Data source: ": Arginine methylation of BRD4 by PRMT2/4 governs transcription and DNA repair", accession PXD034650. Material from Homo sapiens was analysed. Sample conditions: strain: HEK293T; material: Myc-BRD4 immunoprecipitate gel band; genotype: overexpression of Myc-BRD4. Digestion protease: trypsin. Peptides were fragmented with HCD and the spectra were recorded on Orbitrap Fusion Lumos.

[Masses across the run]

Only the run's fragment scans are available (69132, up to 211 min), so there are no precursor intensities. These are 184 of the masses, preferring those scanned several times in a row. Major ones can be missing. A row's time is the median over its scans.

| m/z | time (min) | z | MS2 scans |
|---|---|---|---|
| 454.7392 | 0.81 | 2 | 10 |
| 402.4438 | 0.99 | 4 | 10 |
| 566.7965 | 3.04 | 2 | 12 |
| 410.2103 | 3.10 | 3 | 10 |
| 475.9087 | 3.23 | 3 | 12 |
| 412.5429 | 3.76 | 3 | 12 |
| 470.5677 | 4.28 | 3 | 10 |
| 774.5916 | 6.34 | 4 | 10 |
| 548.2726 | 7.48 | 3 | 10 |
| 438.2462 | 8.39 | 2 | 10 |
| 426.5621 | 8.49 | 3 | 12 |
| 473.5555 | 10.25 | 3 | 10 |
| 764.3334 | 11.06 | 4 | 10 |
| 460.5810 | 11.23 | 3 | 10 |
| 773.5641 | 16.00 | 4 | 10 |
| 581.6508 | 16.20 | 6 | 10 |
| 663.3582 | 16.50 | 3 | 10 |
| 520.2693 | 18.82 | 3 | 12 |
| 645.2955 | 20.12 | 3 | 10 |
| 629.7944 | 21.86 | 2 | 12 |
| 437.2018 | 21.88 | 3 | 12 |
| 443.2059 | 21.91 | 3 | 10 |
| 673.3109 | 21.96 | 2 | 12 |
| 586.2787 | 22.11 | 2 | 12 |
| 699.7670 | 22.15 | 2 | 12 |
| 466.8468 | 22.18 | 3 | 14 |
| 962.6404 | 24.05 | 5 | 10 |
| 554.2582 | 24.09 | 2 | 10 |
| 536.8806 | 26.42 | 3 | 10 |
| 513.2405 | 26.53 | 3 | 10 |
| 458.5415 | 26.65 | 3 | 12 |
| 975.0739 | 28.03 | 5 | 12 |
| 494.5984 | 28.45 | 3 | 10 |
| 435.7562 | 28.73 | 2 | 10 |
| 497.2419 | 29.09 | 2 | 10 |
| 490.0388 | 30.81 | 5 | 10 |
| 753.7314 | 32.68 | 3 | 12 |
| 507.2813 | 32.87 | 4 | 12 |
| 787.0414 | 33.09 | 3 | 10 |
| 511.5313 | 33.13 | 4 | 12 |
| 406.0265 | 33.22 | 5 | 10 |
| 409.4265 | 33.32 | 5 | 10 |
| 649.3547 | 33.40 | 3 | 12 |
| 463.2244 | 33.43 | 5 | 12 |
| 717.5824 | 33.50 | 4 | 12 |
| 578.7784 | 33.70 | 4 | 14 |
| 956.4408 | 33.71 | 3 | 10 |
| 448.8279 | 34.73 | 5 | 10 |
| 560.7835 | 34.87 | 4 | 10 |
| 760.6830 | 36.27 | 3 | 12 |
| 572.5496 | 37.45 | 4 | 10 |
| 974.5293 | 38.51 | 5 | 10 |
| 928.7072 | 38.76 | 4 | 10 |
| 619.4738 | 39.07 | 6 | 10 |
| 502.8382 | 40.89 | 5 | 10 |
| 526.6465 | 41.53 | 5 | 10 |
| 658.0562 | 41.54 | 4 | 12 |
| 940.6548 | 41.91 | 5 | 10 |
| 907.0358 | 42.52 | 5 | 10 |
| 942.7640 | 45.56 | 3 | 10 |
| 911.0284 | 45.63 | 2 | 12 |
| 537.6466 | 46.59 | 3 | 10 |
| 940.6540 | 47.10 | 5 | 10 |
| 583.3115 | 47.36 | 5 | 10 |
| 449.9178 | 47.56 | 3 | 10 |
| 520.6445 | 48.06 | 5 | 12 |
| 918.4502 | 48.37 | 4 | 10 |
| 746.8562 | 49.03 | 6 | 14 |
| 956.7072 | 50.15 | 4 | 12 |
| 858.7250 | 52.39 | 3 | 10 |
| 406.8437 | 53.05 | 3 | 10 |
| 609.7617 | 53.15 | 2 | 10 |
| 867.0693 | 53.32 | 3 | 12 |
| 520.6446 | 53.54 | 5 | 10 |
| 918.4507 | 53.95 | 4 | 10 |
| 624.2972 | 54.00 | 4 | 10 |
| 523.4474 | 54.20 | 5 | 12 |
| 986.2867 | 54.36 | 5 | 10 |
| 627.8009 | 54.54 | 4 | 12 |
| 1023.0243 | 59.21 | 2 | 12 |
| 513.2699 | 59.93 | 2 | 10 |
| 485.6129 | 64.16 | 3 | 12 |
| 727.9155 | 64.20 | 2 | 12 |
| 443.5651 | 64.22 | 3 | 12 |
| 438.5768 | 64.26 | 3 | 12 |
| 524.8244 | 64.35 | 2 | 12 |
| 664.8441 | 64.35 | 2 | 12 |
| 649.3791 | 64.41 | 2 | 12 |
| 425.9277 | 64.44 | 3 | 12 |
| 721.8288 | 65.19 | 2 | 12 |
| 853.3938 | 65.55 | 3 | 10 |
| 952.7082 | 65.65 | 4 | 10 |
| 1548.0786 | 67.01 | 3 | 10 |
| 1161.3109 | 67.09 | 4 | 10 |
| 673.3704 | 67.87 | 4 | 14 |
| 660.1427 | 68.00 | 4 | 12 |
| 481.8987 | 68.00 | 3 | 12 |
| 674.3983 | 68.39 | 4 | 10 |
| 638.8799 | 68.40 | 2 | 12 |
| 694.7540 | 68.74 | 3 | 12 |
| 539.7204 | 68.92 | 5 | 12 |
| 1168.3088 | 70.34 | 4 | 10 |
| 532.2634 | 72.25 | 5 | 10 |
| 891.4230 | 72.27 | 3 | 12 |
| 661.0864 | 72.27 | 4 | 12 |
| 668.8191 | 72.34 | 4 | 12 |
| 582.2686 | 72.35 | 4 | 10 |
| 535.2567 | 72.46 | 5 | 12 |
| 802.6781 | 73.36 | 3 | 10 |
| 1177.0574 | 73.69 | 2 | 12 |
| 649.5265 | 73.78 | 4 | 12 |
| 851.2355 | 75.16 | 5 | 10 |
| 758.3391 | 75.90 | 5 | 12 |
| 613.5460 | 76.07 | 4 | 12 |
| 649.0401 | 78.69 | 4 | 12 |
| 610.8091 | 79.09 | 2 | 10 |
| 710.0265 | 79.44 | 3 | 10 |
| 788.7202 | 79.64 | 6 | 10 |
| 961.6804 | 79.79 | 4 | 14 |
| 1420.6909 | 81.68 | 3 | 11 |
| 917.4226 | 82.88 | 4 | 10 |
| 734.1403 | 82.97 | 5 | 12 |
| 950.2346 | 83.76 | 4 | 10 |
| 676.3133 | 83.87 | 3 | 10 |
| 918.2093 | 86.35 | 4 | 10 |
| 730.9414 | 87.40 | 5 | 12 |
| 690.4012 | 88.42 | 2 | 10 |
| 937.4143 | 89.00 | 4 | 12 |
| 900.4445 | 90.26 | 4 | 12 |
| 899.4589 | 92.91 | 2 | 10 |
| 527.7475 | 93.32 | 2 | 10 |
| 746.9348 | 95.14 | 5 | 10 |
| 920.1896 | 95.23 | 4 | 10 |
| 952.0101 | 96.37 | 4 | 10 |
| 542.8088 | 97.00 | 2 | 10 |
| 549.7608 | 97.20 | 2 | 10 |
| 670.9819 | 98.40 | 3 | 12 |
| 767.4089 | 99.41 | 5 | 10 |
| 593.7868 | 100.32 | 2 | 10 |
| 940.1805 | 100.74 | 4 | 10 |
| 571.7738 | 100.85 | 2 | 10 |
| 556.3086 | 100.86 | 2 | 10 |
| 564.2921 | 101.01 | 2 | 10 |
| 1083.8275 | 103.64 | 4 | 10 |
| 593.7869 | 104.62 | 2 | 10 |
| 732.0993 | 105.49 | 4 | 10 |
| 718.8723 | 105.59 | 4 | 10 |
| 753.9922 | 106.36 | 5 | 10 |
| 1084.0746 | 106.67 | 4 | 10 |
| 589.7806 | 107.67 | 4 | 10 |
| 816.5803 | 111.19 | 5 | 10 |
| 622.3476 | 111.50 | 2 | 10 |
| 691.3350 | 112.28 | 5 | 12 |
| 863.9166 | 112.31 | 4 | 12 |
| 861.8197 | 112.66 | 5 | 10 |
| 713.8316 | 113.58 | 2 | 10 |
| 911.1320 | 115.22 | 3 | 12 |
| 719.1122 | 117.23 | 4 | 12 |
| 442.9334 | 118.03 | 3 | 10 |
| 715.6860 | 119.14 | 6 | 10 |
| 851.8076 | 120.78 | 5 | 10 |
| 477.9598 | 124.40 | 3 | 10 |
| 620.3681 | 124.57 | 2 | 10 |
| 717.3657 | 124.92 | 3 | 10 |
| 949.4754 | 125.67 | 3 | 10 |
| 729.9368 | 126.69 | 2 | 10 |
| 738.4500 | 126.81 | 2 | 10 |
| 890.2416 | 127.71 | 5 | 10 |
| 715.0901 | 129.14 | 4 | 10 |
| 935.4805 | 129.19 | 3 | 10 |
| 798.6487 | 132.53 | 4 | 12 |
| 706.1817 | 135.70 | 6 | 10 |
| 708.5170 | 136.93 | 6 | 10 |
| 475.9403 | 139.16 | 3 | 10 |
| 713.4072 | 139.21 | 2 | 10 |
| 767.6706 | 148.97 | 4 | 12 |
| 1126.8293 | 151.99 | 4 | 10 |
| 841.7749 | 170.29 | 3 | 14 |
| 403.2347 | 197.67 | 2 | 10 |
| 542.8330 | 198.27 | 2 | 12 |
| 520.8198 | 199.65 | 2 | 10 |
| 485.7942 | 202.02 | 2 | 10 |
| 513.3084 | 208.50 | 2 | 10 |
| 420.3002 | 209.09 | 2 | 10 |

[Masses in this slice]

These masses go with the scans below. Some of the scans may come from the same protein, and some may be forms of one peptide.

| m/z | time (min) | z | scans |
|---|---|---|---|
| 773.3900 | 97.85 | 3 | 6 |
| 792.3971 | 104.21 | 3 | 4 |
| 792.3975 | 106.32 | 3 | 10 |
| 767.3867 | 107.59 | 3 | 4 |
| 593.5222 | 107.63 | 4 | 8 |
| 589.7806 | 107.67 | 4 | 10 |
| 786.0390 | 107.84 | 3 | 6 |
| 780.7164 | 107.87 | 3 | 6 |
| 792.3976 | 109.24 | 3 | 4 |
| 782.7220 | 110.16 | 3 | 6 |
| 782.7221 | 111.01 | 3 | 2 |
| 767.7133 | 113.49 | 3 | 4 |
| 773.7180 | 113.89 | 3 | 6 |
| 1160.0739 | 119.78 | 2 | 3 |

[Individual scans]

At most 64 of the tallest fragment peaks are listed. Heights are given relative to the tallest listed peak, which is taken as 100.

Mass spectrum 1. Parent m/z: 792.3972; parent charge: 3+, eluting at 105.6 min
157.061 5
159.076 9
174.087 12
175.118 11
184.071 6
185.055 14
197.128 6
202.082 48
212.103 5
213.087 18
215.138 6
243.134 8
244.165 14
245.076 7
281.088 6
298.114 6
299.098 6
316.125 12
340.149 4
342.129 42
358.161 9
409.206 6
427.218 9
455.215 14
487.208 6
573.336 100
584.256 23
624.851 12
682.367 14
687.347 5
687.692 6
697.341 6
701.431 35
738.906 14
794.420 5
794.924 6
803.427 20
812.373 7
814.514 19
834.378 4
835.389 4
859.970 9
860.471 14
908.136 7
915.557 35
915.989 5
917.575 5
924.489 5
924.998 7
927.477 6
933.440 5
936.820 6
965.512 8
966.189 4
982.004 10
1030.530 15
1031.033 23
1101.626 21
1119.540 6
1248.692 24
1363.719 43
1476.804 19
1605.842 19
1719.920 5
Peptide candidates: {"NSNPDEIEIDFE[+57.0215]TLKPSTLR": 0.90}
Matched peaks: 175.118 y1, 573.336 y5, 701.431 y6, 814.514 y7, 915.557 y8, 1101.626 y9, 1248.692 y10, 624.851 y10^2, 1363.719 y11, 682.367 y11^2, 1476.804 y12, 738.906 y12^2, 1605.842 y13, 803.427 y13^2, 859.970 y14^2, 924.489 y15^2, 982.004 y16^2, 1030.530 y17^2, 202.082 b2, 316.125 b3, 794.420 y13-H2O^2, 184.071 b2-H2O, 185.055 b2-NH3, 298.114 b3-H2O, 299.098 b3-NH3, 174.087 a2, 197.128 TL-H2O internal, 212.103 NP internal, 213.087 PD internal, 215.138 TL internal, 243.134 EI internal, 245.076 DE internal, 340.149 DEI-H2O internal, 342.129 PDE internal, 358.161 DEI internal, 455.215 PDEI internal, 584.256 PDEIE internal, 697.341 PDEIEI internal, 794.924 y13-H2O^2 isotope, 860.471 y14^2 isotope, 924.998 y15^2 isotope, 1031.033 y17^2 isotope

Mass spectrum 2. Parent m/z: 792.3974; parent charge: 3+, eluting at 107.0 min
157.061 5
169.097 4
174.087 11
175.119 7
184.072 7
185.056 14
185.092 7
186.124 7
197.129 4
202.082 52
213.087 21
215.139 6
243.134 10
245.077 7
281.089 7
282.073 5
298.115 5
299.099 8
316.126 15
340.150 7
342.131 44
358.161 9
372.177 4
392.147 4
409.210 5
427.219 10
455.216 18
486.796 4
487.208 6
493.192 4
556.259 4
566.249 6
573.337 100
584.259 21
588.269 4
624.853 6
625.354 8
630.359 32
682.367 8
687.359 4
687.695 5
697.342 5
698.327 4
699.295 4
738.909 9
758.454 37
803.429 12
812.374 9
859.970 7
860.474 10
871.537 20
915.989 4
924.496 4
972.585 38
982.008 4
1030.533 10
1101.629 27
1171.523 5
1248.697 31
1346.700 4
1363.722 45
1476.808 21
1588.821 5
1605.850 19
The same precursor as scan 1. A modification may sit on another residue here, which would move the fragments between the two sites. The peaks in common include that scan's y12, y12^2, y13, y13^2, y14^2, y15^2, y16^2 and y17^2.
Peptide candidates: {"NSNPDEIEIDFETLK[+57.0215]PSTLR": 0.75}
Matched peaks: 175.119 y1, 573.337 y5, 758.454 y6, 871.537 y7, 972.585 y8, 486.796 y8^2, 1101.629 y9, 1248.697 y10, 624.853 y10^2, 1363.722 y11, 682.367 y11^2, 1476.808 y12, 738.909 y12^2, 1605.850 y13, 803.429 y13^2, 859.970 y14^2, 924.496 y15^2, 982.008 y16^2, 1030.533 y17^2, 687.359 y17^3, 202.082 b2, 316.126 b3, 186.124 y3-H2O^2, 1346.700 y11-NH3, 1588.821 y13-NH3, 184.072 b2-H2O, 185.056 b2-NH3, 298.115 b3-H2O, 299.099 b3-NH3, 174.087 a2, 185.092 PS internal, 197.129 TL-H2O internal, 213.087 PD internal, 215.139 TL internal, 243.134 EI internal, 245.077 DE internal, 340.150 DEI-H2O internal, 342.131 PDE internal, 358.161 DEI internal, 372.177 EIE internal, 392.147 DFE internal, 455.216 PDEI internal, 487.208 DEIE internal, 493.192 DFET internal, 584.259 PDEIE internal, 697.342 PDEIEI internal, 625.354 y10^2 isotope, 687.695 y17^3 isotope, 860.474 y14^2 isotope

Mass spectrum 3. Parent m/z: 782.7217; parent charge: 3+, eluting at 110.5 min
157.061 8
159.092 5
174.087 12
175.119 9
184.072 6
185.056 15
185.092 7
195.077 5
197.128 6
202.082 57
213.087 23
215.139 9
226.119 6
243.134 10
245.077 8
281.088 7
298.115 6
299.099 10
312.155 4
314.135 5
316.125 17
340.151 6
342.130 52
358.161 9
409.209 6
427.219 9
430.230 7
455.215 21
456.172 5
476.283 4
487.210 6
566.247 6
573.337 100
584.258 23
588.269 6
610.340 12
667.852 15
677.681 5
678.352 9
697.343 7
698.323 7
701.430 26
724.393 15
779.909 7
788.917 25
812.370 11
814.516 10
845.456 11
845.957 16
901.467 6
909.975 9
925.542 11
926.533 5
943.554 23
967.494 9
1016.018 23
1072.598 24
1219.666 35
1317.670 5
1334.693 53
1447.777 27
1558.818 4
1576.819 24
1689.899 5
Compared with scan 1, this peptide measures about 29.03 Da lighter. Shared peaks include scan 1's b2, b3, y1, y5, y6 and y7. Moved by the same mass, divided by the ion's charge: that scan's y9 to 1072.598, y10 to 1219.666, y10^2 to 610.340, y11 to 1334.693, y11^2 to 667.852.
Peptide candidates: {"NSNPDEIEIDFET[+27.9949]LKPSTLR": 0.90}
Matched peaks: 175.119 y1, 476.283 y4, 573.337 y5, 701.430 y6, 814.516 y7, 943.554 y8, 1072.598 y9, 1219.666 y10, 610.340 y10^2, 1334.693 y11, 667.852 y11^2, 1447.777 y12, 724.393 y12^2, 1576.819 y13, 788.917 y13^2, 1689.899 y14, 845.456 y14^2, 909.975 y15^2, 967.494 y16^2, 1016.018 y17^2, 677.681 y17^3, 202.082 b2, 316.125 b3, 925.542 y8-H2O, 926.533 y8-NH3, 1317.670 y11-NH3, 1558.818 y13-H2O, 779.909 y13-H2O^2, 901.467 y15-NH3^2, 184.072 b2-H2O, 185.056 b2-NH3, 298.115 b3-H2O, 299.099 b3-NH3, 174.087 a2, 185.092 PS internal, 197.128 TL-H2O internal, 213.087 PD internal, 215.139 TL internal, 243.134 EI internal, 245.077 DE internal, 340.151 DEI-H2O internal, 342.130 PDE internal, 358.161 DEI internal, 455.215 PDEI internal, 456.172 NPDE internal, 584.258 PDEIE internal, 697.343 PDEIEI internal, 845.957 y14^2 isotope

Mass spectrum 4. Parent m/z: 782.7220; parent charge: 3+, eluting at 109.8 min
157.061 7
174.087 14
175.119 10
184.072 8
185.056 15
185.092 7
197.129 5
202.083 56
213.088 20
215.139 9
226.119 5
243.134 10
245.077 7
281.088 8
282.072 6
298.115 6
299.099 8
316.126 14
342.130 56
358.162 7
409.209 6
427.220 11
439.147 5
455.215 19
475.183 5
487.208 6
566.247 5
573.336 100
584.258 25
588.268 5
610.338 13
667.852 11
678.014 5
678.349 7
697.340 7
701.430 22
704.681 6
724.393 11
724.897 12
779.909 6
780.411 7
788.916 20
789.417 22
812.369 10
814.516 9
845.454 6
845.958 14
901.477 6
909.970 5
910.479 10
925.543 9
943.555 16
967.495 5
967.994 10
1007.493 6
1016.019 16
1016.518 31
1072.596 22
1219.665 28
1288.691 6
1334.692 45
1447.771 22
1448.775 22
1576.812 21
The same precursor as scan 3. Shared peaks include scan 3's y12, y12^2, y13, y13^2, y14^2, y15^2, y16^2 and y17^2.
Peptide candidates: {"NSNPDEIEIDFET[+27.9949]LKPSTLR": 0.90}
Matched peaks: 175.119 y1, 573.336 y5, 701.430 y6, 814.516 y7, 943.555 y8, 1072.596 y9, 1219.665 y10, 610.338 y10^2, 1334.692 y11, 667.852 y11^2, 1447.771 y12, 724.393 y12^2, 1576.812 y13, 788.916 y13^2, 845.454 y14^2, 909.970 y15^2, 967.495 y16^2, 1016.019 y17^2, 202.083 b2, 316.126 b3, 925.543 y8-H2O, 779.909 y13-H2O^2, 780.411 y13-NH3^2, 901.477 y15-NH3^2, 1007.493 y17-NH3^2, 184.072 b2-H2O, 185.056 b2-NH3, 298.115 b3-H2O, 299.099 b3-NH3, 174.087 a2, 185.092 PS internal, 197.129 TL-H2O internal, 213.088 PD internal, 215.139 TL internal, 243.134 EI internal, 245.077 DE internal, 342.130 PDE internal, 358.162 DEI internal, 455.215 PDEI internal, 584.258 PDEIE internal, 697.340 PDEIEI internal, 724.897 y12^2 isotope, 789.417 y13^2 isotope, 910.479 y15^2 isotope, 967.994 y16^2 isotope, 1016.518 y17^2 isotope, 1448.775 y12 isotope

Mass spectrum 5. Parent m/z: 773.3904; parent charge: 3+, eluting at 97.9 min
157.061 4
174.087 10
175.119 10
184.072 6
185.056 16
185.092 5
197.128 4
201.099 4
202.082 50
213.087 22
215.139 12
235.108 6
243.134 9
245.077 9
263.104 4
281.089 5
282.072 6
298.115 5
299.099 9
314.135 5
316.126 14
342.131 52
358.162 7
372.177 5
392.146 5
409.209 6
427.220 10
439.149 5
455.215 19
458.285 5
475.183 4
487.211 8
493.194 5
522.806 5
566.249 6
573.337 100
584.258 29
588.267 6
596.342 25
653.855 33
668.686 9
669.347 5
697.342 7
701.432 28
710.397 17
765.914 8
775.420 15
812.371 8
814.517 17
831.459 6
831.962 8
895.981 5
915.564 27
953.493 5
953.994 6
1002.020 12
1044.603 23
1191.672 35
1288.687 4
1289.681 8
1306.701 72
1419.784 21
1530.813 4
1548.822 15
Against scan 1, the neutral mass is about 57.02 Da lighter. The peaks in common include scan 1's b2, b3, y1, y5, y6, y7 and y8. Moved by the same mass, divided by the ion's charge: scan 1's y9 to 1044.603, y10 to 1191.672, y10^2 to 596.342, y11 to 1306.701, y11^2 to 653.855.
Peptide candidates: {"NSNPDEIEIDFETLKPSTLR": 0.99}
Matched peaks: 175.119 y1, 573.337 y5, 701.432 y6, 814.517 y7, 915.564 y8, 458.285 y8^2, 1044.603 y9, 522.806 y9^2, 1191.672 y10, 596.342 y10^2, 1306.701 y11, 653.855 y11^2, 1419.784 y12, 710.397 y12^2, 1548.822 y13, 831.459 y14^2, 895.981 y15^2, 953.493 y16^2, 1002.020 y17^2, 202.082 b2, 316.126 b3, 1288.687 y11-H2O, 1289.681 y11-NH3, 1530.813 y13-H2O, 765.914 y13-H2O^2, 184.072 b2-H2O, 185.056 b2-NH3, 298.115 b3-H2O, 299.099 b3-NH3, 174.087 a2, 185.092 PS internal, 197.128 TL-H2O internal, 213.087 PD internal, 215.139 TL internal, 235.108 DF-CO internal, 243.134 EI internal, 245.077 DE internal, 263.104 DF internal, 342.131 PDE internal, 358.162 DEI internal, 372.177 EIE internal, 392.146 DFE internal, 455.215 PDEI internal, 493.194 DFET internal, 584.258 PDEIE internal, 697.342 PDEIEI internal, 831.962 y14^2 isotope, 953.994 y16^2 isotope

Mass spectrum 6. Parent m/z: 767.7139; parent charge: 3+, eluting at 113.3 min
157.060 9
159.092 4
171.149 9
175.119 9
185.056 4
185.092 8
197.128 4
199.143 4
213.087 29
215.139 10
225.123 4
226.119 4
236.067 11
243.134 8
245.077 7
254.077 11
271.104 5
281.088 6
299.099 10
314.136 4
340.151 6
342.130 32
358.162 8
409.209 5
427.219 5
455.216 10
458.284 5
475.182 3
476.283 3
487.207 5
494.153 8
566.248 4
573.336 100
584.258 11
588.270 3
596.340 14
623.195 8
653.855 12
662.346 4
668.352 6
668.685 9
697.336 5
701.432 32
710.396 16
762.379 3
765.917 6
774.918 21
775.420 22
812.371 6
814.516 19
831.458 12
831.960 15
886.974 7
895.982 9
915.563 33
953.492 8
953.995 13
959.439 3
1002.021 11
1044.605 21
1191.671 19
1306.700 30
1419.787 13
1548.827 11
Compared with scan 5, the neutral mass is about 17.03 Da lighter. Shared peaks include that scan's y11^2, y12, y12^2, y13, y14^2, y15^2, y16^2 and y17^2. Moved by the same mass: scan 5's b2 to 185.056, b3 to 299.099.
Peptide candidates: {"N[-17.0265]SNPDEIEIDFETLKPSTLR": 0.55, "NSN[-17.0265]PDEIEIDFETLKPSTLR": 0.15}
Matched peaks (top candidate): 175.119 y1, 476.283 y4, 573.336 y5, 701.432 y6, 814.516 y7, 915.563 y8, 458.284 y8^2, 1044.605 y9, 1191.671 y10, 596.340 y10^2, 1306.700 y11, 653.855 y11^2, 1419.787 y12, 710.396 y12^2, 1548.827 y13, 774.918 y13^2, 831.458 y14^2, 895.982 y15^2, 953.492 y16^2, 1002.021 y17^2, 668.352 y17^3, 185.056 b2, 299.099 b3, 765.917 y13-H2O^2, 886.974 y15-H2O^2, 281.088 b3-H2O, 494.153 b5-NH3, 623.195 b6-NH3, 157.060 a2, 271.104 a3, 185.092 PS internal, 197.128 TL-H2O internal, 213.087 PD internal, 215.139 TL internal, 225.123 EI-H2O internal, 243.134 EI internal, 245.077 DE internal, 340.151 DEI-H2O internal, 342.130 PDE internal, 358.162 DEI internal, 455.216 PDEI internal, 487.207 DEIE internal, 584.258 PDEIE internal, 697.336 PDEIEI internal, 668.685 y17^3 isotope, 775.420 y13^2 isotope, 831.960 y14^2 isotope, 953.995 y16^2 isotope

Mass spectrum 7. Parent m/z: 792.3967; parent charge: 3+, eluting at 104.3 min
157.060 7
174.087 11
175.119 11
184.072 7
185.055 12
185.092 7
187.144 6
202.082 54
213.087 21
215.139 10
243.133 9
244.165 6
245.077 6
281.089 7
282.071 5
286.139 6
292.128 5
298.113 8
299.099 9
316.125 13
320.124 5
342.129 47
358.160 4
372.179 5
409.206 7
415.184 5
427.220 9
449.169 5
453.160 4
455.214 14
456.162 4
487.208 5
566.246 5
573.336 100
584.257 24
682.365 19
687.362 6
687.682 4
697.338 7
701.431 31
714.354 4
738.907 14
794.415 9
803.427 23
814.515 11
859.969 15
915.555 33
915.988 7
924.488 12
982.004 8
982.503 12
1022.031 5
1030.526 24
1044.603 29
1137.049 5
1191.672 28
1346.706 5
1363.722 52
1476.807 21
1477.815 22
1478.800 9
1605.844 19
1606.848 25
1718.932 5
The same precursor as scan 1. A modification may sit on another residue here, which would move the fragments between the two sites. Shared peaks include that scan's y12, y12^2, y13, y13^2, y14^2, y15^2, y16^2 and y17^2.
Peptide candidates: {"NSNPDEIEID[+57.0215]FETLKPSTLR": 0.90}
Matched peaks: 175.119 y1, 573.336 y5, 701.431 y6, 814.515 y7, 915.555 y8, 1044.603 y9, 1191.672 y10, 1363.722 y11, 682.365 y11^2, 1476.807 y12, 738.907 y12^2, 1605.844 y13, 803.427 y13^2, 1718.932 y14, 859.969 y14^2, 924.488 y15^2, 982.004 y16^2, 1030.526 y17^2, 202.082 b2, 316.125 b3, 1346.706 y11-NH3, 794.415 y13-H2O^2, 184.072 b2-H2O, 185.055 b2-NH3, 298.113 b3-H2O, 299.099 b3-NH3, 174.087 a2, 185.092 PS internal, 187.144 TL-CO internal, 213.087 PD internal, 215.139 TL internal, 243.133 EI internal, 245.077 DE internal, 286.139 ID[+57.0215] internal, 292.128 D[+57.0215]F-CO internal, 320.124 D[+57.0215]F internal, 342.129 PDE internal, 358.160 DEI internal, 372.179 EIE internal, 415.184 EID[+57.0215] internal, 449.169 D[+57.0215]FE internal, 455.214 PDEI internal, 584.257 PDEIE internal, 697.338 PDEIEI internal, 982.503 y16^2 isotope, 1477.815 y12 isotope, 1606.848 y13 isotope

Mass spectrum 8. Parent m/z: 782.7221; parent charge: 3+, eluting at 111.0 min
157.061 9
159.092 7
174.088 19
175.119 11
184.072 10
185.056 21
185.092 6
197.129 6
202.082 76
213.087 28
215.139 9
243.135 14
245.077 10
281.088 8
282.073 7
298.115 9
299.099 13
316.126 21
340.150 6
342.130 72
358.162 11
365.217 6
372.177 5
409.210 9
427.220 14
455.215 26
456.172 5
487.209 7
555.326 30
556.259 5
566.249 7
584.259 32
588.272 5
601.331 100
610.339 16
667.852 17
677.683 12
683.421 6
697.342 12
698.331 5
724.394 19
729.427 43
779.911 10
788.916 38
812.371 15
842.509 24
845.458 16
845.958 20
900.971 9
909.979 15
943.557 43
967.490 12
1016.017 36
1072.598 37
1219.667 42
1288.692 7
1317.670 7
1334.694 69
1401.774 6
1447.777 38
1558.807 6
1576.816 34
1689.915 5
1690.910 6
Same precursor as scan 4. A modification may sit on another residue here, which would move the fragments between the two sites. Recurring here: that scan's y12, y12^2, y13, y13^2, y14^2, y15^2, y16^2 and y17^2.
Peptide candidates: {"NSNPDEIEIDFETLKPS[+27.9949]TLR": 0.55, "NSNPDEIEIDFETLKPST[+27.9949]LR": 0.35}
Matched peaks (top candidate): 175.119 y1, 601.331 y5, 729.427 y6, 365.217 y6^2, 842.509 y7, 943.557 y8, 1072.598 y9, 1219.667 y10, 610.339 y10^2, 1334.694 y11, 667.852 y11^2, 1447.777 y12, 724.394 y12^2, 1576.816 y13, 788.916 y13^2, 1689.915 y14, 845.458 y14^2, 909.979 y15^2, 967.490 y16^2, 1016.017 y17^2, 677.683 y17^3, 202.082 b2, 316.126 b3, 1317.670 y11-NH3, 1558.807 y13-H2O, 779.911 y13-H2O^2, 900.971 y15-H2O^2, 184.072 b2-H2O, 185.056 b2-NH3, 298.115 b3-H2O, 299.099 b3-NH3, 174.088 a2, 185.092 PD-CO internal, 197.129 TL-H2O internal, 213.087 PD internal, 215.139 TL internal, 243.135 EI internal, 245.077 DE internal, 340.150 DEI-H2O internal, 342.130 PDE internal, 358.162 DEI internal, 372.177 EIE internal, 427.220 PS[+27.9949]TL internal, 455.215 PDEI internal, 456.172 NPDE internal, 584.259 PDEIE internal, 697.342 PDEIEI internal, 845.958 y14^2 isotope, 1690.910 y14 isotope

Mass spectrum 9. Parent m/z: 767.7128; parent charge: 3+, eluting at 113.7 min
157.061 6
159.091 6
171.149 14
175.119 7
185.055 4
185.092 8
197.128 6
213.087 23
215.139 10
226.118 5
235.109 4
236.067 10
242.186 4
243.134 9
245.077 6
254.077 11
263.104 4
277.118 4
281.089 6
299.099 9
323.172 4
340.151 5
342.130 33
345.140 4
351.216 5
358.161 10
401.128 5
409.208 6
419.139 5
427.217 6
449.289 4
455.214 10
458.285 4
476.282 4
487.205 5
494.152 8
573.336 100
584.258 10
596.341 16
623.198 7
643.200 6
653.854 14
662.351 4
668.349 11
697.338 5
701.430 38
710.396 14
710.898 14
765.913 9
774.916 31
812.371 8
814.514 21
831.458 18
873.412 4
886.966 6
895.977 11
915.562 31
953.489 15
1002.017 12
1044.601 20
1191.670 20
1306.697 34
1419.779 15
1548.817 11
Relative to scan 5, the neutral mass is about 17.03 Da lighter. Recurring here: scan 5's y11^2, y12, y12^2, y13, y14^2, y15^2, y16^2 and y17^2. Shifted by that mass: scan 5's b2 to 185.055, b3 to 299.099.
Peptide candidates: {"N[-17.0265]SNPDEIEIDFETLKPSTLR": 0.55, "NSN[-17.0265]PDEIEIDFETLKPSTLR": 0.15}
Matched peaks (top candidate): 175.119 y1, 476.282 y4, 573.336 y5, 701.430 y6, 351.216 y6^2, 814.514 y7, 915.562 y8, 458.285 y8^2, 1044.601 y9, 1191.670 y10, 596.341 y10^2, 1306.697 y11, 653.854 y11^2, 1419.779 y12, 710.396 y12^2, 1548.817 y13, 774.916 y13^2, 831.458 y14^2, 895.977 y15^2, 953.489 y16^2, 1002.017 y17^2, 668.349 y17^3, 185.055 b2, 299.099 b3, 765.913 y13-H2O^2, 886.966 y15-H2O^2, 281.089 b3-H2O, 494.152 b5-NH3, 623.198 b6-NH3, 157.061 a2, 185.092 PS internal, 197.128 TL-H2O internal, 213.087 PD internal, 215.139 TL internal, 235.109 DF-CO internal, 242.186 LK internal, 243.134 EI internal, 245.077 DE internal, 263.104 DF internal, 277.118 FE internal, 340.151 DEI-H2O internal, 342.130 PDE internal, 358.161 DEI internal, 455.214 PDEI internal, 487.205 DEIE internal, 584.258 PDEIE internal, 697.338 PDEIEI internal, 710.898 y12^2 isotope

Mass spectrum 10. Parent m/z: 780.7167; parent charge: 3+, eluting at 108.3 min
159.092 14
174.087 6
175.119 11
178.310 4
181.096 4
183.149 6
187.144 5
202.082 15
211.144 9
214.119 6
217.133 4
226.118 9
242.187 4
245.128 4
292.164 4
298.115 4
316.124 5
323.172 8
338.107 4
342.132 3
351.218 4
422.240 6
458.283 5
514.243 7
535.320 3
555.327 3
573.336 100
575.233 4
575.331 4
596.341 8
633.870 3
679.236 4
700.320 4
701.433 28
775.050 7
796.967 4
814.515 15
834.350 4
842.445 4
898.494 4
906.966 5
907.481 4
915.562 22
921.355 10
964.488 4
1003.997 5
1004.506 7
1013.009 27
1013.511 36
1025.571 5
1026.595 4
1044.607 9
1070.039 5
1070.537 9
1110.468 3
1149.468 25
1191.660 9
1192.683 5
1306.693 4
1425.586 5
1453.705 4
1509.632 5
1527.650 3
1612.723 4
Against scan 5, this peptide measures about 21.98 Da heavier. The peaks in common include scan 5's y6, y7, y8, y8^2, y9, y10, y10^2 and y11. Shifted by that mass, divided by the ion's charge: scan 5's y15^2 to 906.966, y16^2 to 964.488, y17^2 to 1013.009.
Peptide candidates: {"NSNPDEIEIDFETLKPSTLR, carrying a sodium ion in place of a proton (+21.982 Da) at an undetermined site": 0.90}
Matched peaks: 175.119 y1, 573.336 y5, 701.433 y6, 351.218 y6^2, 814.515 y7, 915.562 y8, 458.283 y8^2, 1044.607 y9, 1191.660 y10, 596.341 y10^2, 1306.693 y11, 906.966 y15^2, 964.488 y16^2, 1013.009 y17^2, 1070.039 y18^2, 202.082 b2, 316.124 b3, 679.236 b6, 921.355 b8, 1149.468 b10, 1425.586 b12, 555.327 y5-H2O, 1026.595 y9-H2O, 1003.997 y17-H2O^2, 1004.506 y17-NH3^2, 298.115 b3-H2O, 174.087 a2, 775.050 prec-NH3^3, 242.187 LK internal, 1013.511 y17^2 isotope, 1070.537 y18^2 isotope

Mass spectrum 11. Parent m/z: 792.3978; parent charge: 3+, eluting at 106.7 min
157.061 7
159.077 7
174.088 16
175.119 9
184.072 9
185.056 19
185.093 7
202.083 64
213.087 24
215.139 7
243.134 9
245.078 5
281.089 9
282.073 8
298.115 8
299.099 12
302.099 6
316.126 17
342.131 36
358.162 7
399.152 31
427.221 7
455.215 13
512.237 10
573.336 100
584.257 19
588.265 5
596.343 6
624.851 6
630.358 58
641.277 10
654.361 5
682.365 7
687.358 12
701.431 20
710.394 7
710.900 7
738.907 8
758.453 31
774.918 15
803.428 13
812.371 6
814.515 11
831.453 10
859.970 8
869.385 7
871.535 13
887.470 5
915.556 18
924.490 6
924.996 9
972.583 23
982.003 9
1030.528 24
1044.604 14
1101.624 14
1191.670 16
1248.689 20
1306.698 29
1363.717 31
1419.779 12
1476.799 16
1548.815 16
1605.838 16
Peptide candidates: {"NSNPDEIEIDFETLK[+57.0215]PSTLR": 0.35, "NSNPDEIEID[+57.0215]FETLKPSTLR": 0.15, "NSNPDEIEIDFE[+57.0215]TLKPSTLR": 0.15}
Matched peaks (top candidate): 175.119 y1, 573.336 y5, 758.453 y6, 871.535 y7, 972.583 y8, 1101.624 y9, 1248.689 y10, 624.851 y10^2, 1363.717 y11, 682.365 y11^2, 1476.799 y12, 738.907 y12^2, 1605.838 y13, 803.428 y13^2, 859.970 y14^2, 924.490 y15^2, 982.003 y16^2, 1030.528 y17^2, 687.358 y17^3, 202.083 b2, 316.126 b3, 184.072 b2-H2O, 185.056 b2-NH3, 298.115 b3-H2O, 299.099 b3-NH3, 174.088 a2, 185.093 PS internal, 213.087 PD internal, 215.139 TL internal, 243.134 EI internal, 245.078 DE internal, 342.131 PDE internal, 358.162 DEI internal, 455.215 PDEI internal, 584.257 PDEIE internal, 924.996 y15^2 isotope

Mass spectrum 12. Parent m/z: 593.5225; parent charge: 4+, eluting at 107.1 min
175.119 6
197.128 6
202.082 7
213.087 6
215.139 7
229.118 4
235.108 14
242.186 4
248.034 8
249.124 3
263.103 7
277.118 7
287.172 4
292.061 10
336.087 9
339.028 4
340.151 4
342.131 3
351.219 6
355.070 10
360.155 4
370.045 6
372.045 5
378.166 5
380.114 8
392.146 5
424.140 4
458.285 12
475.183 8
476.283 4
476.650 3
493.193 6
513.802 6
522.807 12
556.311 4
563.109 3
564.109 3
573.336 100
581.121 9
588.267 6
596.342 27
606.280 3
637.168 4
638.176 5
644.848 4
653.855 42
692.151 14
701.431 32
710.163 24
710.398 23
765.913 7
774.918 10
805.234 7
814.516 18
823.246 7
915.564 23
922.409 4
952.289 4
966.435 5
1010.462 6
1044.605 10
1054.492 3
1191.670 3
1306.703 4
Against scan 7, this peptide measures about 4.11 Da lighter. Shared peaks include scan 7's b2, y1, y5, y6, y7, y8, y9 and y10.
Peptide candidates: {"NSNPDEIEIDFETLKPSTLR + an iron(III) ion in place of three protons (+52.911 Da) (site open)": 0.90}
Matched peaks: 175.119 y1, 476.283 y4, 573.336 y5, 287.172 y5^2, 701.431 y6, 351.219 y6^2, 814.516 y7, 915.564 y8, 458.285 y8^2, 1044.605 y9, 522.807 y9^2, 1191.670 y10, 596.342 y10^2, 1306.703 y11, 653.855 y11^2, 710.398 y12^2, 774.918 y13^2, 202.082 b2, 581.121 b5, 710.163 b6, 823.246 b7, 952.289 b8, 556.311 y5-NH3, 513.802 y9-H2O^2, 644.848 y11-H2O^2, 765.913 y13-H2O^2, 563.109 b5-H2O, 692.151 b6-H2O, 805.234 b7-H2O, 197.128 TL-H2O internal, 215.139 TL internal, 229.118 ID internal, 235.108 DF-CO internal, 242.186 LK internal, 249.124 FE-CO internal, 263.103 DF internal, 277.118 FE internal, 360.155 FET-H2O internal, 378.166 FET internal, 392.146 DFE internal, 493.193 DFET internal, 637.168 PD[+52.9115]EIE internal

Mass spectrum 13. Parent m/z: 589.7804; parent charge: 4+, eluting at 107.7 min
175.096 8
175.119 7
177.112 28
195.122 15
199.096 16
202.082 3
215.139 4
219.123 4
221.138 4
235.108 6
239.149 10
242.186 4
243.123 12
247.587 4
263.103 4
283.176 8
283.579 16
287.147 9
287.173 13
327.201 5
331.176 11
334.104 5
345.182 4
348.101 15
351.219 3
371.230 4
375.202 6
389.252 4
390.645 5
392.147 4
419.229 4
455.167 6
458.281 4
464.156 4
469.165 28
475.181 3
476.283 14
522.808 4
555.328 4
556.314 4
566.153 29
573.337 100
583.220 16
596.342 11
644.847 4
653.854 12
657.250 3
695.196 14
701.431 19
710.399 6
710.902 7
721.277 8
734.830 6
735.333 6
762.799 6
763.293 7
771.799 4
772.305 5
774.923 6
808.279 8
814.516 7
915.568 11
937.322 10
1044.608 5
Compared with scan 7, the neutral mass is about 19.08 Da lighter. Recurring here: that scan's b2, y1, y5, y6, y7, y8 and y9.
Peptide candidates: {"NSNPDEIEIDFETLKPSTLR, carrying a calcium ion in place of two protons (+37.947 Da) at an undetermined site": 0.90}
Matched peaks: 175.119 y1, 389.252 y3, 476.283 y4, 573.337 y5, 287.173 y5^2, 701.431 y6, 351.219 y6^2, 814.516 y7, 915.568 y8, 458.281 y8^2, 1044.608 y9, 522.808 y9^2, 596.342 y10^2, 653.854 y11^2, 710.399 y12^2, 774.923 y13^2, 202.082 b2, 566.153 b5, 695.196 b6, 808.279 b7, 937.322 b8, 555.328 y5-H2O, 556.314 y5-NH3, 644.847 y11-H2O^2, 215.139 TL internal, 235.108 DF-CO internal, 242.186 LK internal, 263.103 DF internal, 392.147 DFE internal, 710.902 y12^2 isotope

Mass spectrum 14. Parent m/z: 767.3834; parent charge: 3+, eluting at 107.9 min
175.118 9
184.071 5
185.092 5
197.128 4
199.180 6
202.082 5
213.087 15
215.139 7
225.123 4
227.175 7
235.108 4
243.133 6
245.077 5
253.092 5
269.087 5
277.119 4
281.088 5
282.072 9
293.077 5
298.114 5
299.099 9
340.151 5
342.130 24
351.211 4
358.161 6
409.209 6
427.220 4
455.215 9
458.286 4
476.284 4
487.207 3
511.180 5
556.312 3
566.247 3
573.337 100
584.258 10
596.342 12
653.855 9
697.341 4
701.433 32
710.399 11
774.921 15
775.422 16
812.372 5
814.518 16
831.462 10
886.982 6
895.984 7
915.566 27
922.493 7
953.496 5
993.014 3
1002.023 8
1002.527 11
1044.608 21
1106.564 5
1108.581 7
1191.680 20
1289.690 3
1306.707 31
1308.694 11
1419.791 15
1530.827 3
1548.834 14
Relative to scan 5, this peptide measures about 18.02 Da lighter. Recurring here: that scan's y11^2, y12, y12^2, y13, y14^2, y15^2, y16^2 and y17^2.
Peptide candidates: {"NS[-18.0106]NPDEIEIDFETLKPSTLR": 0.65, "NSNPDE[-18.0106]IEIDFETLKPSTLR": 0.05, "NSNPD[-18.0106]EIEIDFETLKPSTLR": 0.05}
Matched peaks (top candidate): 175.118 y1, 476.284 y4, 573.337 y5, 701.433 y6, 814.518 y7, 915.566 y8, 458.286 y8^2, 1044.608 y9, 1191.680 y10, 596.342 y10^2, 1306.707 y11, 653.855 y11^2, 1419.791 y12, 710.399 y12^2, 1548.834 y13, 774.921 y13^2, 831.462 y14^2, 895.984 y15^2, 953.496 y16^2, 1002.023 y17^2, 184.071 b2, 298.114 b3, 556.312 y5-NH3, 1530.827 y13-H2O, 886.982 y15-H2O^2, 993.014 y17-H2O^2, 281.088 b3-NH3, 185.092 PS internal, 197.128 TL-H2O internal, 213.087 PD internal, 215.139 TL internal, 225.123 EI-H2O internal, 243.133 EI internal, 245.077 DE internal, 277.119 FE internal, 340.151 DEI-H2O internal, 342.130 PDE internal, 358.161 DEI internal, 455.215 PDEI internal, 487.207 DEIE internal, 584.258 PDEIE internal, 697.341 PDEIEI internal, 775.422 y13^2 isotope, 1002.527 y17^2 isotope

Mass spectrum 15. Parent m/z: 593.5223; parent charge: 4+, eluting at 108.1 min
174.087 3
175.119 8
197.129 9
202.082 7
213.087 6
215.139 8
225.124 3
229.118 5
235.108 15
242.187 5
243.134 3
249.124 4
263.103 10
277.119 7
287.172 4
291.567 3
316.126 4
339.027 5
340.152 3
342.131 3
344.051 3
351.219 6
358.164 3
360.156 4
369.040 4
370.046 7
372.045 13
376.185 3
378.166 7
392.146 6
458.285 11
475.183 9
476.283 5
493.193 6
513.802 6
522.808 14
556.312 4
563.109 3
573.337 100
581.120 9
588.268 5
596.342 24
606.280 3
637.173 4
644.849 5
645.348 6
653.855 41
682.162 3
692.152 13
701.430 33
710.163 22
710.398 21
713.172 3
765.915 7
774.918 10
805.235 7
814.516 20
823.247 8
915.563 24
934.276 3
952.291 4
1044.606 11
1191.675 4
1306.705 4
Same precursor as scan 12. Recurring here: scan 12's y9, y9^2, y10, y10^2, y11, y11^2, y12^2 and y13^2.
Peptide candidates: {"NSNPDEIEIDFETLKPSTLR, carrying an iron(III) ion in place of three protons (+52.911 Da) at an undetermined site": 0.90}
Matched peaks: 175.119 y1, 476.283 y4, 573.337 y5, 287.172 y5^2, 701.430 y6, 351.219 y6^2, 814.516 y7, 915.563 y8, 458.285 y8^2, 1044.606 y9, 522.808 y9^2, 1191.675 y10, 596.342 y10^2, 1306.705 y11, 653.855 y11^2, 710.398 y12^2, 774.918 y13^2, 202.082 b2, 316.126 b3, 581.120 b5, 710.163 b6, 823.247 b7, 952.291 b8, 556.312 y5-NH3, 513.802 y9-H2O^2, 644.849 y11-H2O^2, 645.348 y11-NH3^2, 765.915 y13-H2O^2, 563.109 b5-H2O, 692.152 b6-H2O, 805.235 b7-H2O, 934.276 b8-H2O, 174.087 a2, 682.162 a6, 197.129 TL-H2O internal, 215.139 TL internal, 225.124 EI-H2O internal, 229.118 ID internal, 235.108 DF-CO internal, 242.187 LK internal, 243.134 EI internal, 249.124 FE-CO internal, 263.103 DF internal, 277.119 FE internal, 340.152 EID-H2O internal, 358.164 EID internal, 360.156 FET-H2O internal, 376.185 IDF internal, 378.166 FET internal, 392.146 DFE internal, 493.193 DFET internal, 637.173 PD[+52.9115]EIE internal

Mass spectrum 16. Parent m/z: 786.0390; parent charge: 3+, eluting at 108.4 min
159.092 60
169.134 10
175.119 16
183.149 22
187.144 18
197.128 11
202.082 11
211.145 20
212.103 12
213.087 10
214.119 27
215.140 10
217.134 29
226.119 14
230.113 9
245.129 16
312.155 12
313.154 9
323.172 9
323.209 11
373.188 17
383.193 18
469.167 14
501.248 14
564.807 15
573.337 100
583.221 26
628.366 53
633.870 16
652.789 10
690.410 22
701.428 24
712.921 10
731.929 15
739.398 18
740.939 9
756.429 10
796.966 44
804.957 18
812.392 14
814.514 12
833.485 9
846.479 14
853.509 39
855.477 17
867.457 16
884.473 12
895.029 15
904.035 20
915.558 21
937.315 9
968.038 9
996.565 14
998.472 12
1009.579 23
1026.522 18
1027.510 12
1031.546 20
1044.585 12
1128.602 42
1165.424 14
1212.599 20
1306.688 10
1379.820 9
The same neutral mass as scan 13, at another charge. The peaks in common include that scan's b2, b8, y1, y5, y6, y7, y8 and y9.
Peptide candidates: {"NSNPDEIEIDFETLKPSTLR, carrying a calcium ion in place of two protons (+37.947 Da) at an undetermined site": 0.90}
Matched peaks: 175.119 y1, 573.337 y5, 701.428 y6, 814.514 y7, 915.558 y8, 1044.585 y9, 1306.688 y11, 202.082 b2, 937.315 b8, 1165.424 b10

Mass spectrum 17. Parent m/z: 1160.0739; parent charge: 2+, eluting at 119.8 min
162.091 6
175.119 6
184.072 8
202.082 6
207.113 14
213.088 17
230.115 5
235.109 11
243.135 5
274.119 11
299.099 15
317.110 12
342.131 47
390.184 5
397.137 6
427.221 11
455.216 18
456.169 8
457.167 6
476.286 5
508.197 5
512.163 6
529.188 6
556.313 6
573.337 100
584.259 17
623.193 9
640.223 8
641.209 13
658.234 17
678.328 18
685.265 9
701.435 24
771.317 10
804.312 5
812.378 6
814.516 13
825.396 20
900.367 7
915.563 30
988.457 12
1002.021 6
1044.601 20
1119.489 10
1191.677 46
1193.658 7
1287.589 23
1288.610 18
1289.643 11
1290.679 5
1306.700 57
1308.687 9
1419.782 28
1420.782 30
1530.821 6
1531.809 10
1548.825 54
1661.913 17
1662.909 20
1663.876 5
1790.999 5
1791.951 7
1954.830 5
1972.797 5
Against scan 5, the neutral mass is about 0.98 Da heavier. Shared peaks include scan 5's y7, y8, y9, y10, y11, y12, y13 and y17^2. Shifted by that mass: that scan's b3 to 317.110.
Peptide candidates: {"NSN[+0.9840]PDEIEIDFETLKPSTLR": 0.95}
Matched peaks: 175.119 y1, 476.286 y4, 573.337 y5, 701.435 y6, 814.516 y7, 915.563 y8, 1044.601 y9, 1191.677 y10, 1306.700 y11, 1419.782 y12, 1548.825 y13, 1661.913 y14, 1002.021 y17^2, 202.082 b2, 317.110 b3, 529.188 b5, 658.234 b6, 771.317 b7, 900.367 b8, 556.313 y5-NH3, 1530.821 y13-H2O, 1531.809 y13-NH3, 184.072 b2-H2O, 299.099 b3-H2O, 397.137 b4-NH3, 512.163 b5-NH3, 640.223 b6-H2O, 641.209 b6-NH3, 213.088 N[+0.9840]P internal, 243.135 EI internal, 342.131 PDE internal, 455.216 PDEI internal, 584.259 PDEIE internal, 1420.782 y12 isotope, 1662.909 y14 isotope

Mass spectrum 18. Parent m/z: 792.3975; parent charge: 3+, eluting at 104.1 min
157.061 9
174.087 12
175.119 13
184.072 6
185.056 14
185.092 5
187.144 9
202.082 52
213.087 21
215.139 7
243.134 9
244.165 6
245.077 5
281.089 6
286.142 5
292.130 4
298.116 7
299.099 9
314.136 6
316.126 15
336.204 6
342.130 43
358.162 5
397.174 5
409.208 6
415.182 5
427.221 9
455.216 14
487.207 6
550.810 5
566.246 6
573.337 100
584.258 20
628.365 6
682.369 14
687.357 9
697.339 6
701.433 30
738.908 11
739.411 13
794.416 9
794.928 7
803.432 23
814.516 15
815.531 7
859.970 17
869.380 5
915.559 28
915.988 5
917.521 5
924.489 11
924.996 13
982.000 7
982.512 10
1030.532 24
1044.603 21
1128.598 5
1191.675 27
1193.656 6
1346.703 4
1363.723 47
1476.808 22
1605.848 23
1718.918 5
Same precursor as scan 1. A modification may sit on another residue here, which would move the fragments between the two sites. The peaks in common include scan 1's y12, y12^2, y13, y13^2, y14^2, y15^2, y16^2 and y17^2.
Peptide candidates: {"NSNPDEIEID[+57.0215]FETLKPSTLR": 0.90}
Matched peaks: 175.119 y1, 573.337 y5, 701.433 y6, 814.516 y7, 915.559 y8, 1044.603 y9, 1191.675 y10, 1363.723 y11, 682.369 y11^2, 1476.808 y12, 738.908 y12^2, 1605.848 y13, 803.432 y13^2, 1718.918 y14, 859.970 y14^2, 924.489 y15^2, 982.000 y16^2, 1030.532 y17^2, 687.357 y17^3, 202.082 b2, 316.126 b3, 1346.703 y11-NH3, 794.416 y13-H2O^2, 915.988 y15-NH3^2, 184.072 b2-H2O, 185.056 b2-NH3, 298.116 b3-H2O, 299.099 b3-NH3, 174.087 a2, 185.092 PS internal, 187.144 TL-CO internal, 213.087 PD internal, 215.139 TL internal, 243.134 EI internal, 245.077 DE internal, 286.142 ID[+57.0215] internal, 342.130 PDE internal, 358.162 DEI internal, 397.174 EID[+57.0215]-H2O internal, 415.182 EID[+57.0215] internal, 455.216 PDEI internal, 487.207 DEIE internal, 584.258 PDEIE internal, 697.339 PDEIEI internal, 739.411 y12^2 isotope, 924.996 y15^2 isotope

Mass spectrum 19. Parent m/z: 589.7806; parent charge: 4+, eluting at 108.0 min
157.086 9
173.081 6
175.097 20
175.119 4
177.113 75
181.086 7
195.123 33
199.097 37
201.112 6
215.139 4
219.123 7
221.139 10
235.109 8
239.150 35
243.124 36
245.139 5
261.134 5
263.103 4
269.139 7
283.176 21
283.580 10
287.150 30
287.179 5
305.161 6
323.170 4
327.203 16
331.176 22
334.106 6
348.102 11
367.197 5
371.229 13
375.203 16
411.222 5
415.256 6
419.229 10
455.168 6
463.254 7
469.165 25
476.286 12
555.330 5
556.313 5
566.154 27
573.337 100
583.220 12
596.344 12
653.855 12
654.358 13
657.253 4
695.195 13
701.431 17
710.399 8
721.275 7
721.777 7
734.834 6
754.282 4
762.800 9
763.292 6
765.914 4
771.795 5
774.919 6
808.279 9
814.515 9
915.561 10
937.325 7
The same precursor as scan 13 and at about the same time. Shared peaks include that scan's y5, y6, y7, y8, y10^2, y11^2, y12^2 and y13^2.
Peptide candidates: {"NSNPDEIEIDFETLKPSTLR with a calcium ion in place of two protons (+37.947 Da); the site is not settled": 0.90}
Matched peaks: 175.119 y1, 476.286 y4, 573.337 y5, 701.431 y6, 814.515 y7, 915.561 y8, 596.344 y10^2, 653.855 y11^2, 710.399 y12^2, 774.919 y13^2, 566.154 b5, 695.195 b6, 808.279 b7, 937.325 b8, 555.330 y5-H2O, 556.313 y5-NH3, 765.914 y13-H2O^2, 654.358 y11^2 isotope

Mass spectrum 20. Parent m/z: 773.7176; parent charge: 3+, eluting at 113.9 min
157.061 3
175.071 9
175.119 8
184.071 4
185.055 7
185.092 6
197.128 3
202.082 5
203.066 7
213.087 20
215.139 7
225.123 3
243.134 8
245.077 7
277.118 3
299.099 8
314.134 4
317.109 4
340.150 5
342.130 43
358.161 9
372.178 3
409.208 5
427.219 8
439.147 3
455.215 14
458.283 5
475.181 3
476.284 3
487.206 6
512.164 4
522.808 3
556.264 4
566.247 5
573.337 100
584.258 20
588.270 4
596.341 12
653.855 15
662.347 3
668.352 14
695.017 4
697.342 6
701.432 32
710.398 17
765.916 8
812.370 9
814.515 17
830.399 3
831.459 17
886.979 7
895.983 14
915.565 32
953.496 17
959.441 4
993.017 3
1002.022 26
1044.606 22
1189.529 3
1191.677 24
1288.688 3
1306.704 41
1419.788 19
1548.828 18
The same neutral mass as scan 17, in a different charge state, but 6 min earlier. The peaks in common include scan 17's y7, y8, y9, y10, y11, y12, y13 and y17^2.
Peptide candidates: {"NSN[+0.9840]PDEIEIDFETLKPSTLR": 0.70, "N[+0.9840]SNPDEIEIDFETLKPSTLR": 0.25}
Matched peaks (top candidate): 175.119 y1, 476.284 y4, 573.337 y5, 701.432 y6, 814.515 y7, 915.565 y8, 458.283 y8^2, 1044.606 y9, 522.808 y9^2, 1191.677 y10, 596.341 y10^2, 1306.704 y11, 653.855 y11^2, 1419.788 y12, 710.398 y12^2, 1548.828 y13, 831.459 y14^2, 895.983 y15^2, 953.496 y16^2, 1002.022 y17^2, 668.352 y17^3, 202.082 b2, 317.109 b3, 1288.688 y11-H2O, 765.916 y13-H2O^2, 886.979 y15-H2O^2, 993.017 y17-H2O^2, 184.071 b2-H2O, 185.055 b2-NH3, 299.099 b3-H2O, 512.164 b5-NH3, 175.071 SN[+0.9840]-CO internal, 185.092 PS internal, 197.128 TL-H2O internal, 203.066 SN[+0.9840] internal, 213.087 N[+0.9840]P internal, 215.139 TL internal, 225.123 EI-H2O internal, 243.134 EI internal, 245.077 DE internal, 277.118 FE internal, 340.150 DEI-H2O internal, 342.130 PDE internal, 358.161 DEI internal, 372.178 EIE internal, 455.215 PDEI internal, 487.206 DEIE internal, 584.258 PDEIE internal, 697.342 PDEIEI internal

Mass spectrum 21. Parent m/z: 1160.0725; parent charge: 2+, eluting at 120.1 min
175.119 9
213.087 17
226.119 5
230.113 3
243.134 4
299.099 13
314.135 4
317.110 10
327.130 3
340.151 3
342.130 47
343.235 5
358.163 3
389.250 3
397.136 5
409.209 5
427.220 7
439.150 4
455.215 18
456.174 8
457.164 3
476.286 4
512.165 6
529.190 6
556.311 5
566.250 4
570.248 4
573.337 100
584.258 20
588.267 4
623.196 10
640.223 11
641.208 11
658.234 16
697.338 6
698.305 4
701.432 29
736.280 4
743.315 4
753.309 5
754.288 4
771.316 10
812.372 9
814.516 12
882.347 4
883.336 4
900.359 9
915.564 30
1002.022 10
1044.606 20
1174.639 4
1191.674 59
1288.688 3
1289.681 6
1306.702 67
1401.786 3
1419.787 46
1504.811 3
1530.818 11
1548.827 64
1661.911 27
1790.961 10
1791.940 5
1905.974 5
The same precursor as scan 17 and at about the same time. A modification may sit on another residue here, which would move the fragments between the two sites. Shared peaks include scan 17's y8, y9, y10, y11, y12, y13, y14 and y17^2.
Peptide candidates: {"N[+0.9840]SNPDEIEIDFETLKPSTLR": 0.55, "NSN[+0.9840]PDEIEIDFETLKPSTLR": 0.40}
Matched peaks (top candidate): 175.119 y1, 389.250 y3, 476.286 y4, 573.337 y5, 701.432 y6, 814.516 y7, 915.564 y8, 1044.606 y9, 1191.674 y10, 1306.702 y11, 1419.787 y12, 1548.827 y13, 1661.911 y14, 1790.961 y15, 1905.974 y16, 1002.022 y17^2, 317.110 b3, 529.190 b5, 658.234 b6, 771.316 b7, 900.359 b8, 556.311 y5-NH3, 1174.639 y10-NH3, 1288.688 y11-H2O, 1289.681 y11-NH3, 1401.786 y12-H2O, 1530.818 y13-H2O, 299.099 b3-H2O, 397.136 b4-NH3, 512.165 b5-NH3, 640.223 b6-H2O, 641.208 b6-NH3, 753.309 b7-H2O, 754.288 b7-NH3, 882.347 b8-H2O, 883.336 b8-NH3, 213.087 PD internal, 243.134 EI internal, 327.130 NPD internal, 340.151 DEI-H2O internal, 342.130 PDE internal, 343.235 TLK internal, 358.163 DEI internal, 455.215 PDEI internal, 456.174 NPDE internal, 584.258 PDEIE internal, 697.338 PDEIEI internal

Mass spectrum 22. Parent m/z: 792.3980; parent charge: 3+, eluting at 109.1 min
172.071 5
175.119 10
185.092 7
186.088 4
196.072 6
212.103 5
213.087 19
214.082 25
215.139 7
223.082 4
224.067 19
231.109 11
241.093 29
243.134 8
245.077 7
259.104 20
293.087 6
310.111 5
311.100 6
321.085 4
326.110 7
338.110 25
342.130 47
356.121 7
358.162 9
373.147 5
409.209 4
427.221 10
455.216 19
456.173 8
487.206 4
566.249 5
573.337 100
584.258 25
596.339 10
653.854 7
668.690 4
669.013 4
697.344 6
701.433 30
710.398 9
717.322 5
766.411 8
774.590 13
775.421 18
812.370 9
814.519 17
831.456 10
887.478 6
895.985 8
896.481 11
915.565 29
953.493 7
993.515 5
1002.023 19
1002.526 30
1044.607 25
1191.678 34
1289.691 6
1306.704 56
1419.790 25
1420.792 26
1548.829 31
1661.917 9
The same precursor as scan 18, but 5 min later. A modification may sit on another residue here, which would move the fragments between the two sites. Recurring here: scan 18's y1, y5, y6, y7, y8, y9 and y10.
Peptide candidates: {"[+57.0215]-NSNPDEIEIDFETLKPSTLR": 0.90}
Matched peaks: 175.119 y1, 573.337 y5, 701.433 y6, 814.519 y7, 915.565 y8, 1044.607 y9, 1191.678 y10, 596.339 y10^2, 1306.704 y11, 653.854 y11^2, 1419.790 y12, 710.398 y12^2, 1548.829 y13, 1661.917 y14, 831.456 y14^2, 895.985 y15^2, 953.493 y16^2, 1002.023 y17^2, 172.071 b1, 259.104 b2, 373.147 b3, 766.411 y13-NH3^2, 887.478 y15-NH3^2, 993.515 y17-NH3^2, 241.093 b2-H2O, 356.121 b3-NH3, 231.109 a2, 185.092 PS internal, 212.103 NP internal, 213.087 PD internal, 215.139 TL internal, 243.134 EI internal, 245.077 DE internal, 342.130 PDE internal, 358.162 DEI internal, 455.216 PDEI internal, 456.173 NPDE internal, 487.206 DEIE internal, 584.258 PDEIE internal, 697.344 PDEIEI internal, 896.481 y15^2 isotope, 1002.526 y17^2 isotope, 1420.792 y12 isotope

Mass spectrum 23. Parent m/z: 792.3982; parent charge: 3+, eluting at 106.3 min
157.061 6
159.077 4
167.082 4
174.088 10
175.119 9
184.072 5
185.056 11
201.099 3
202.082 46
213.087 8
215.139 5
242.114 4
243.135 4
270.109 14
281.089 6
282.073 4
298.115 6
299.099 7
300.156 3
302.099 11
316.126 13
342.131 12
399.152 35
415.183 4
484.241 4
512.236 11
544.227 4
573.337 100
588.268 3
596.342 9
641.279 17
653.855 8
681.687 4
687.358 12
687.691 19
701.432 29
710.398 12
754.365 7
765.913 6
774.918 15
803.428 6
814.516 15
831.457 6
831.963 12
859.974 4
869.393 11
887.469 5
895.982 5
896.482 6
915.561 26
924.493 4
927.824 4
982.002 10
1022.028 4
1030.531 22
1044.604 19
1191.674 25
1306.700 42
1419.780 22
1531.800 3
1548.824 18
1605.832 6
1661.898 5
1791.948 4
Peptide candidates: {"NSNPD[+57.0215]EIEIDFETLKPSTLR": 0.35, "NSNPDE[+57.0215]IEIDFETLKPSTLR": 0.35}
Matched peaks (top candidate): 175.119 y1, 573.337 y5, 701.432 y6, 814.516 y7, 915.561 y8, 1044.604 y9, 1191.674 y10, 596.342 y10^2, 1306.700 y11, 653.855 y11^2, 1419.780 y12, 710.398 y12^2, 1548.824 y13, 774.918 y13^2, 1661.898 y14, 831.457 y14^2, 895.982 y15^2, 982.002 y16^2, 1030.531 y17^2, 687.358 y17^3, 202.082 b2, 316.126 b3, 1531.800 y13-NH3, 765.913 y13-H2O^2, 887.469 y15-NH3^2, 1022.028 y17-NH3^2, 184.072 b2-H2O, 185.056 b2-NH3, 298.115 b3-H2O, 299.099 b3-NH3, 174.088 a2, 215.139 TL internal, 242.114 PD[+57.0215]-CO internal, 243.135 EI internal, 270.109 PD[+57.0215] internal, 302.099 D[+57.0215]E internal, 399.152 PD[+57.0215]E internal, 415.183 D[+57.0215]EI internal, 512.236 PD[+57.0215]EI internal, 544.227 D[+57.0215]EIE internal, 641.279 PD[+57.0215]EIE internal, 754.365 PD[+57.0215]EIEI internal, 687.691 y17^3 isotope, 831.963 y14^2 isotope, 896.482 y15^2 isotope

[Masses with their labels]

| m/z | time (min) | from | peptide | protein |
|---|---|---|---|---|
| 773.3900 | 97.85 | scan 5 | NSNPDEIEIDFETLKPSTLR | BRD4 |
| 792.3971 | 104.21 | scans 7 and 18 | NSNPDEIEID[+57.0215]FETLKPSTLR | BRD4 |
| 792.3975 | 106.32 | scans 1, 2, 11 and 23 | NSNPDEIEIDFE[+57.0215]TLKPSTLR | BRD4 |
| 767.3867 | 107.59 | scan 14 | NS[-18.0106]NPDEIEIDFETLKPSTLR (uncertain) | BRD4, if the peptide is right |
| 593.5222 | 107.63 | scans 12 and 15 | NSNPDEIEIDFETLKPSTLR, carrying an iron(III) ion in place of three protons (+52.911 Da) at an undetermined site | BRD4 |
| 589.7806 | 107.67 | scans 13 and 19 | NSNPDEIEIDFETLKPSTLR with a calcium ion in place of two protons (+37.947 Da); the site is not settled | BRD4 |
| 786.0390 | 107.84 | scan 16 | NSNPDEIEIDFETLKPSTLR with a calcium ion in place of two protons (+37.947 Da); the site is not settled | BRD4 |
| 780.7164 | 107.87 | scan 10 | NSNPDEIEIDFETLKPSTLR plus a sodium ion in place of a proton (+21.982 Da), site not determined | BRD4 |
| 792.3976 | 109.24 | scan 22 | [+57.0215]-NSNPDEIEIDFETLKPSTLR | BRD4 |
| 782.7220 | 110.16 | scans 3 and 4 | NSNPDEIEIDFET[+27.9949]LKPSTLR | BRD4 |
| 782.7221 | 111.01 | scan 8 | NSNPDEIEIDFETLKPS[+27.9949]TLR (site uncertain) | BRD4 |
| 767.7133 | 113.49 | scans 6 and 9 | N[-17.0265]SNPDEIEIDFETLKPSTLR (uncertain) | BRD4, if the peptide is right |
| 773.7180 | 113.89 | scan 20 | NSN[+0.9840]PDEIEIDFETLKPSTLR (site uncertain) | BRD4 |
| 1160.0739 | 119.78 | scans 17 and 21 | NSN[+0.9840]PDEIEIDFETLKPSTLR | BRD4 |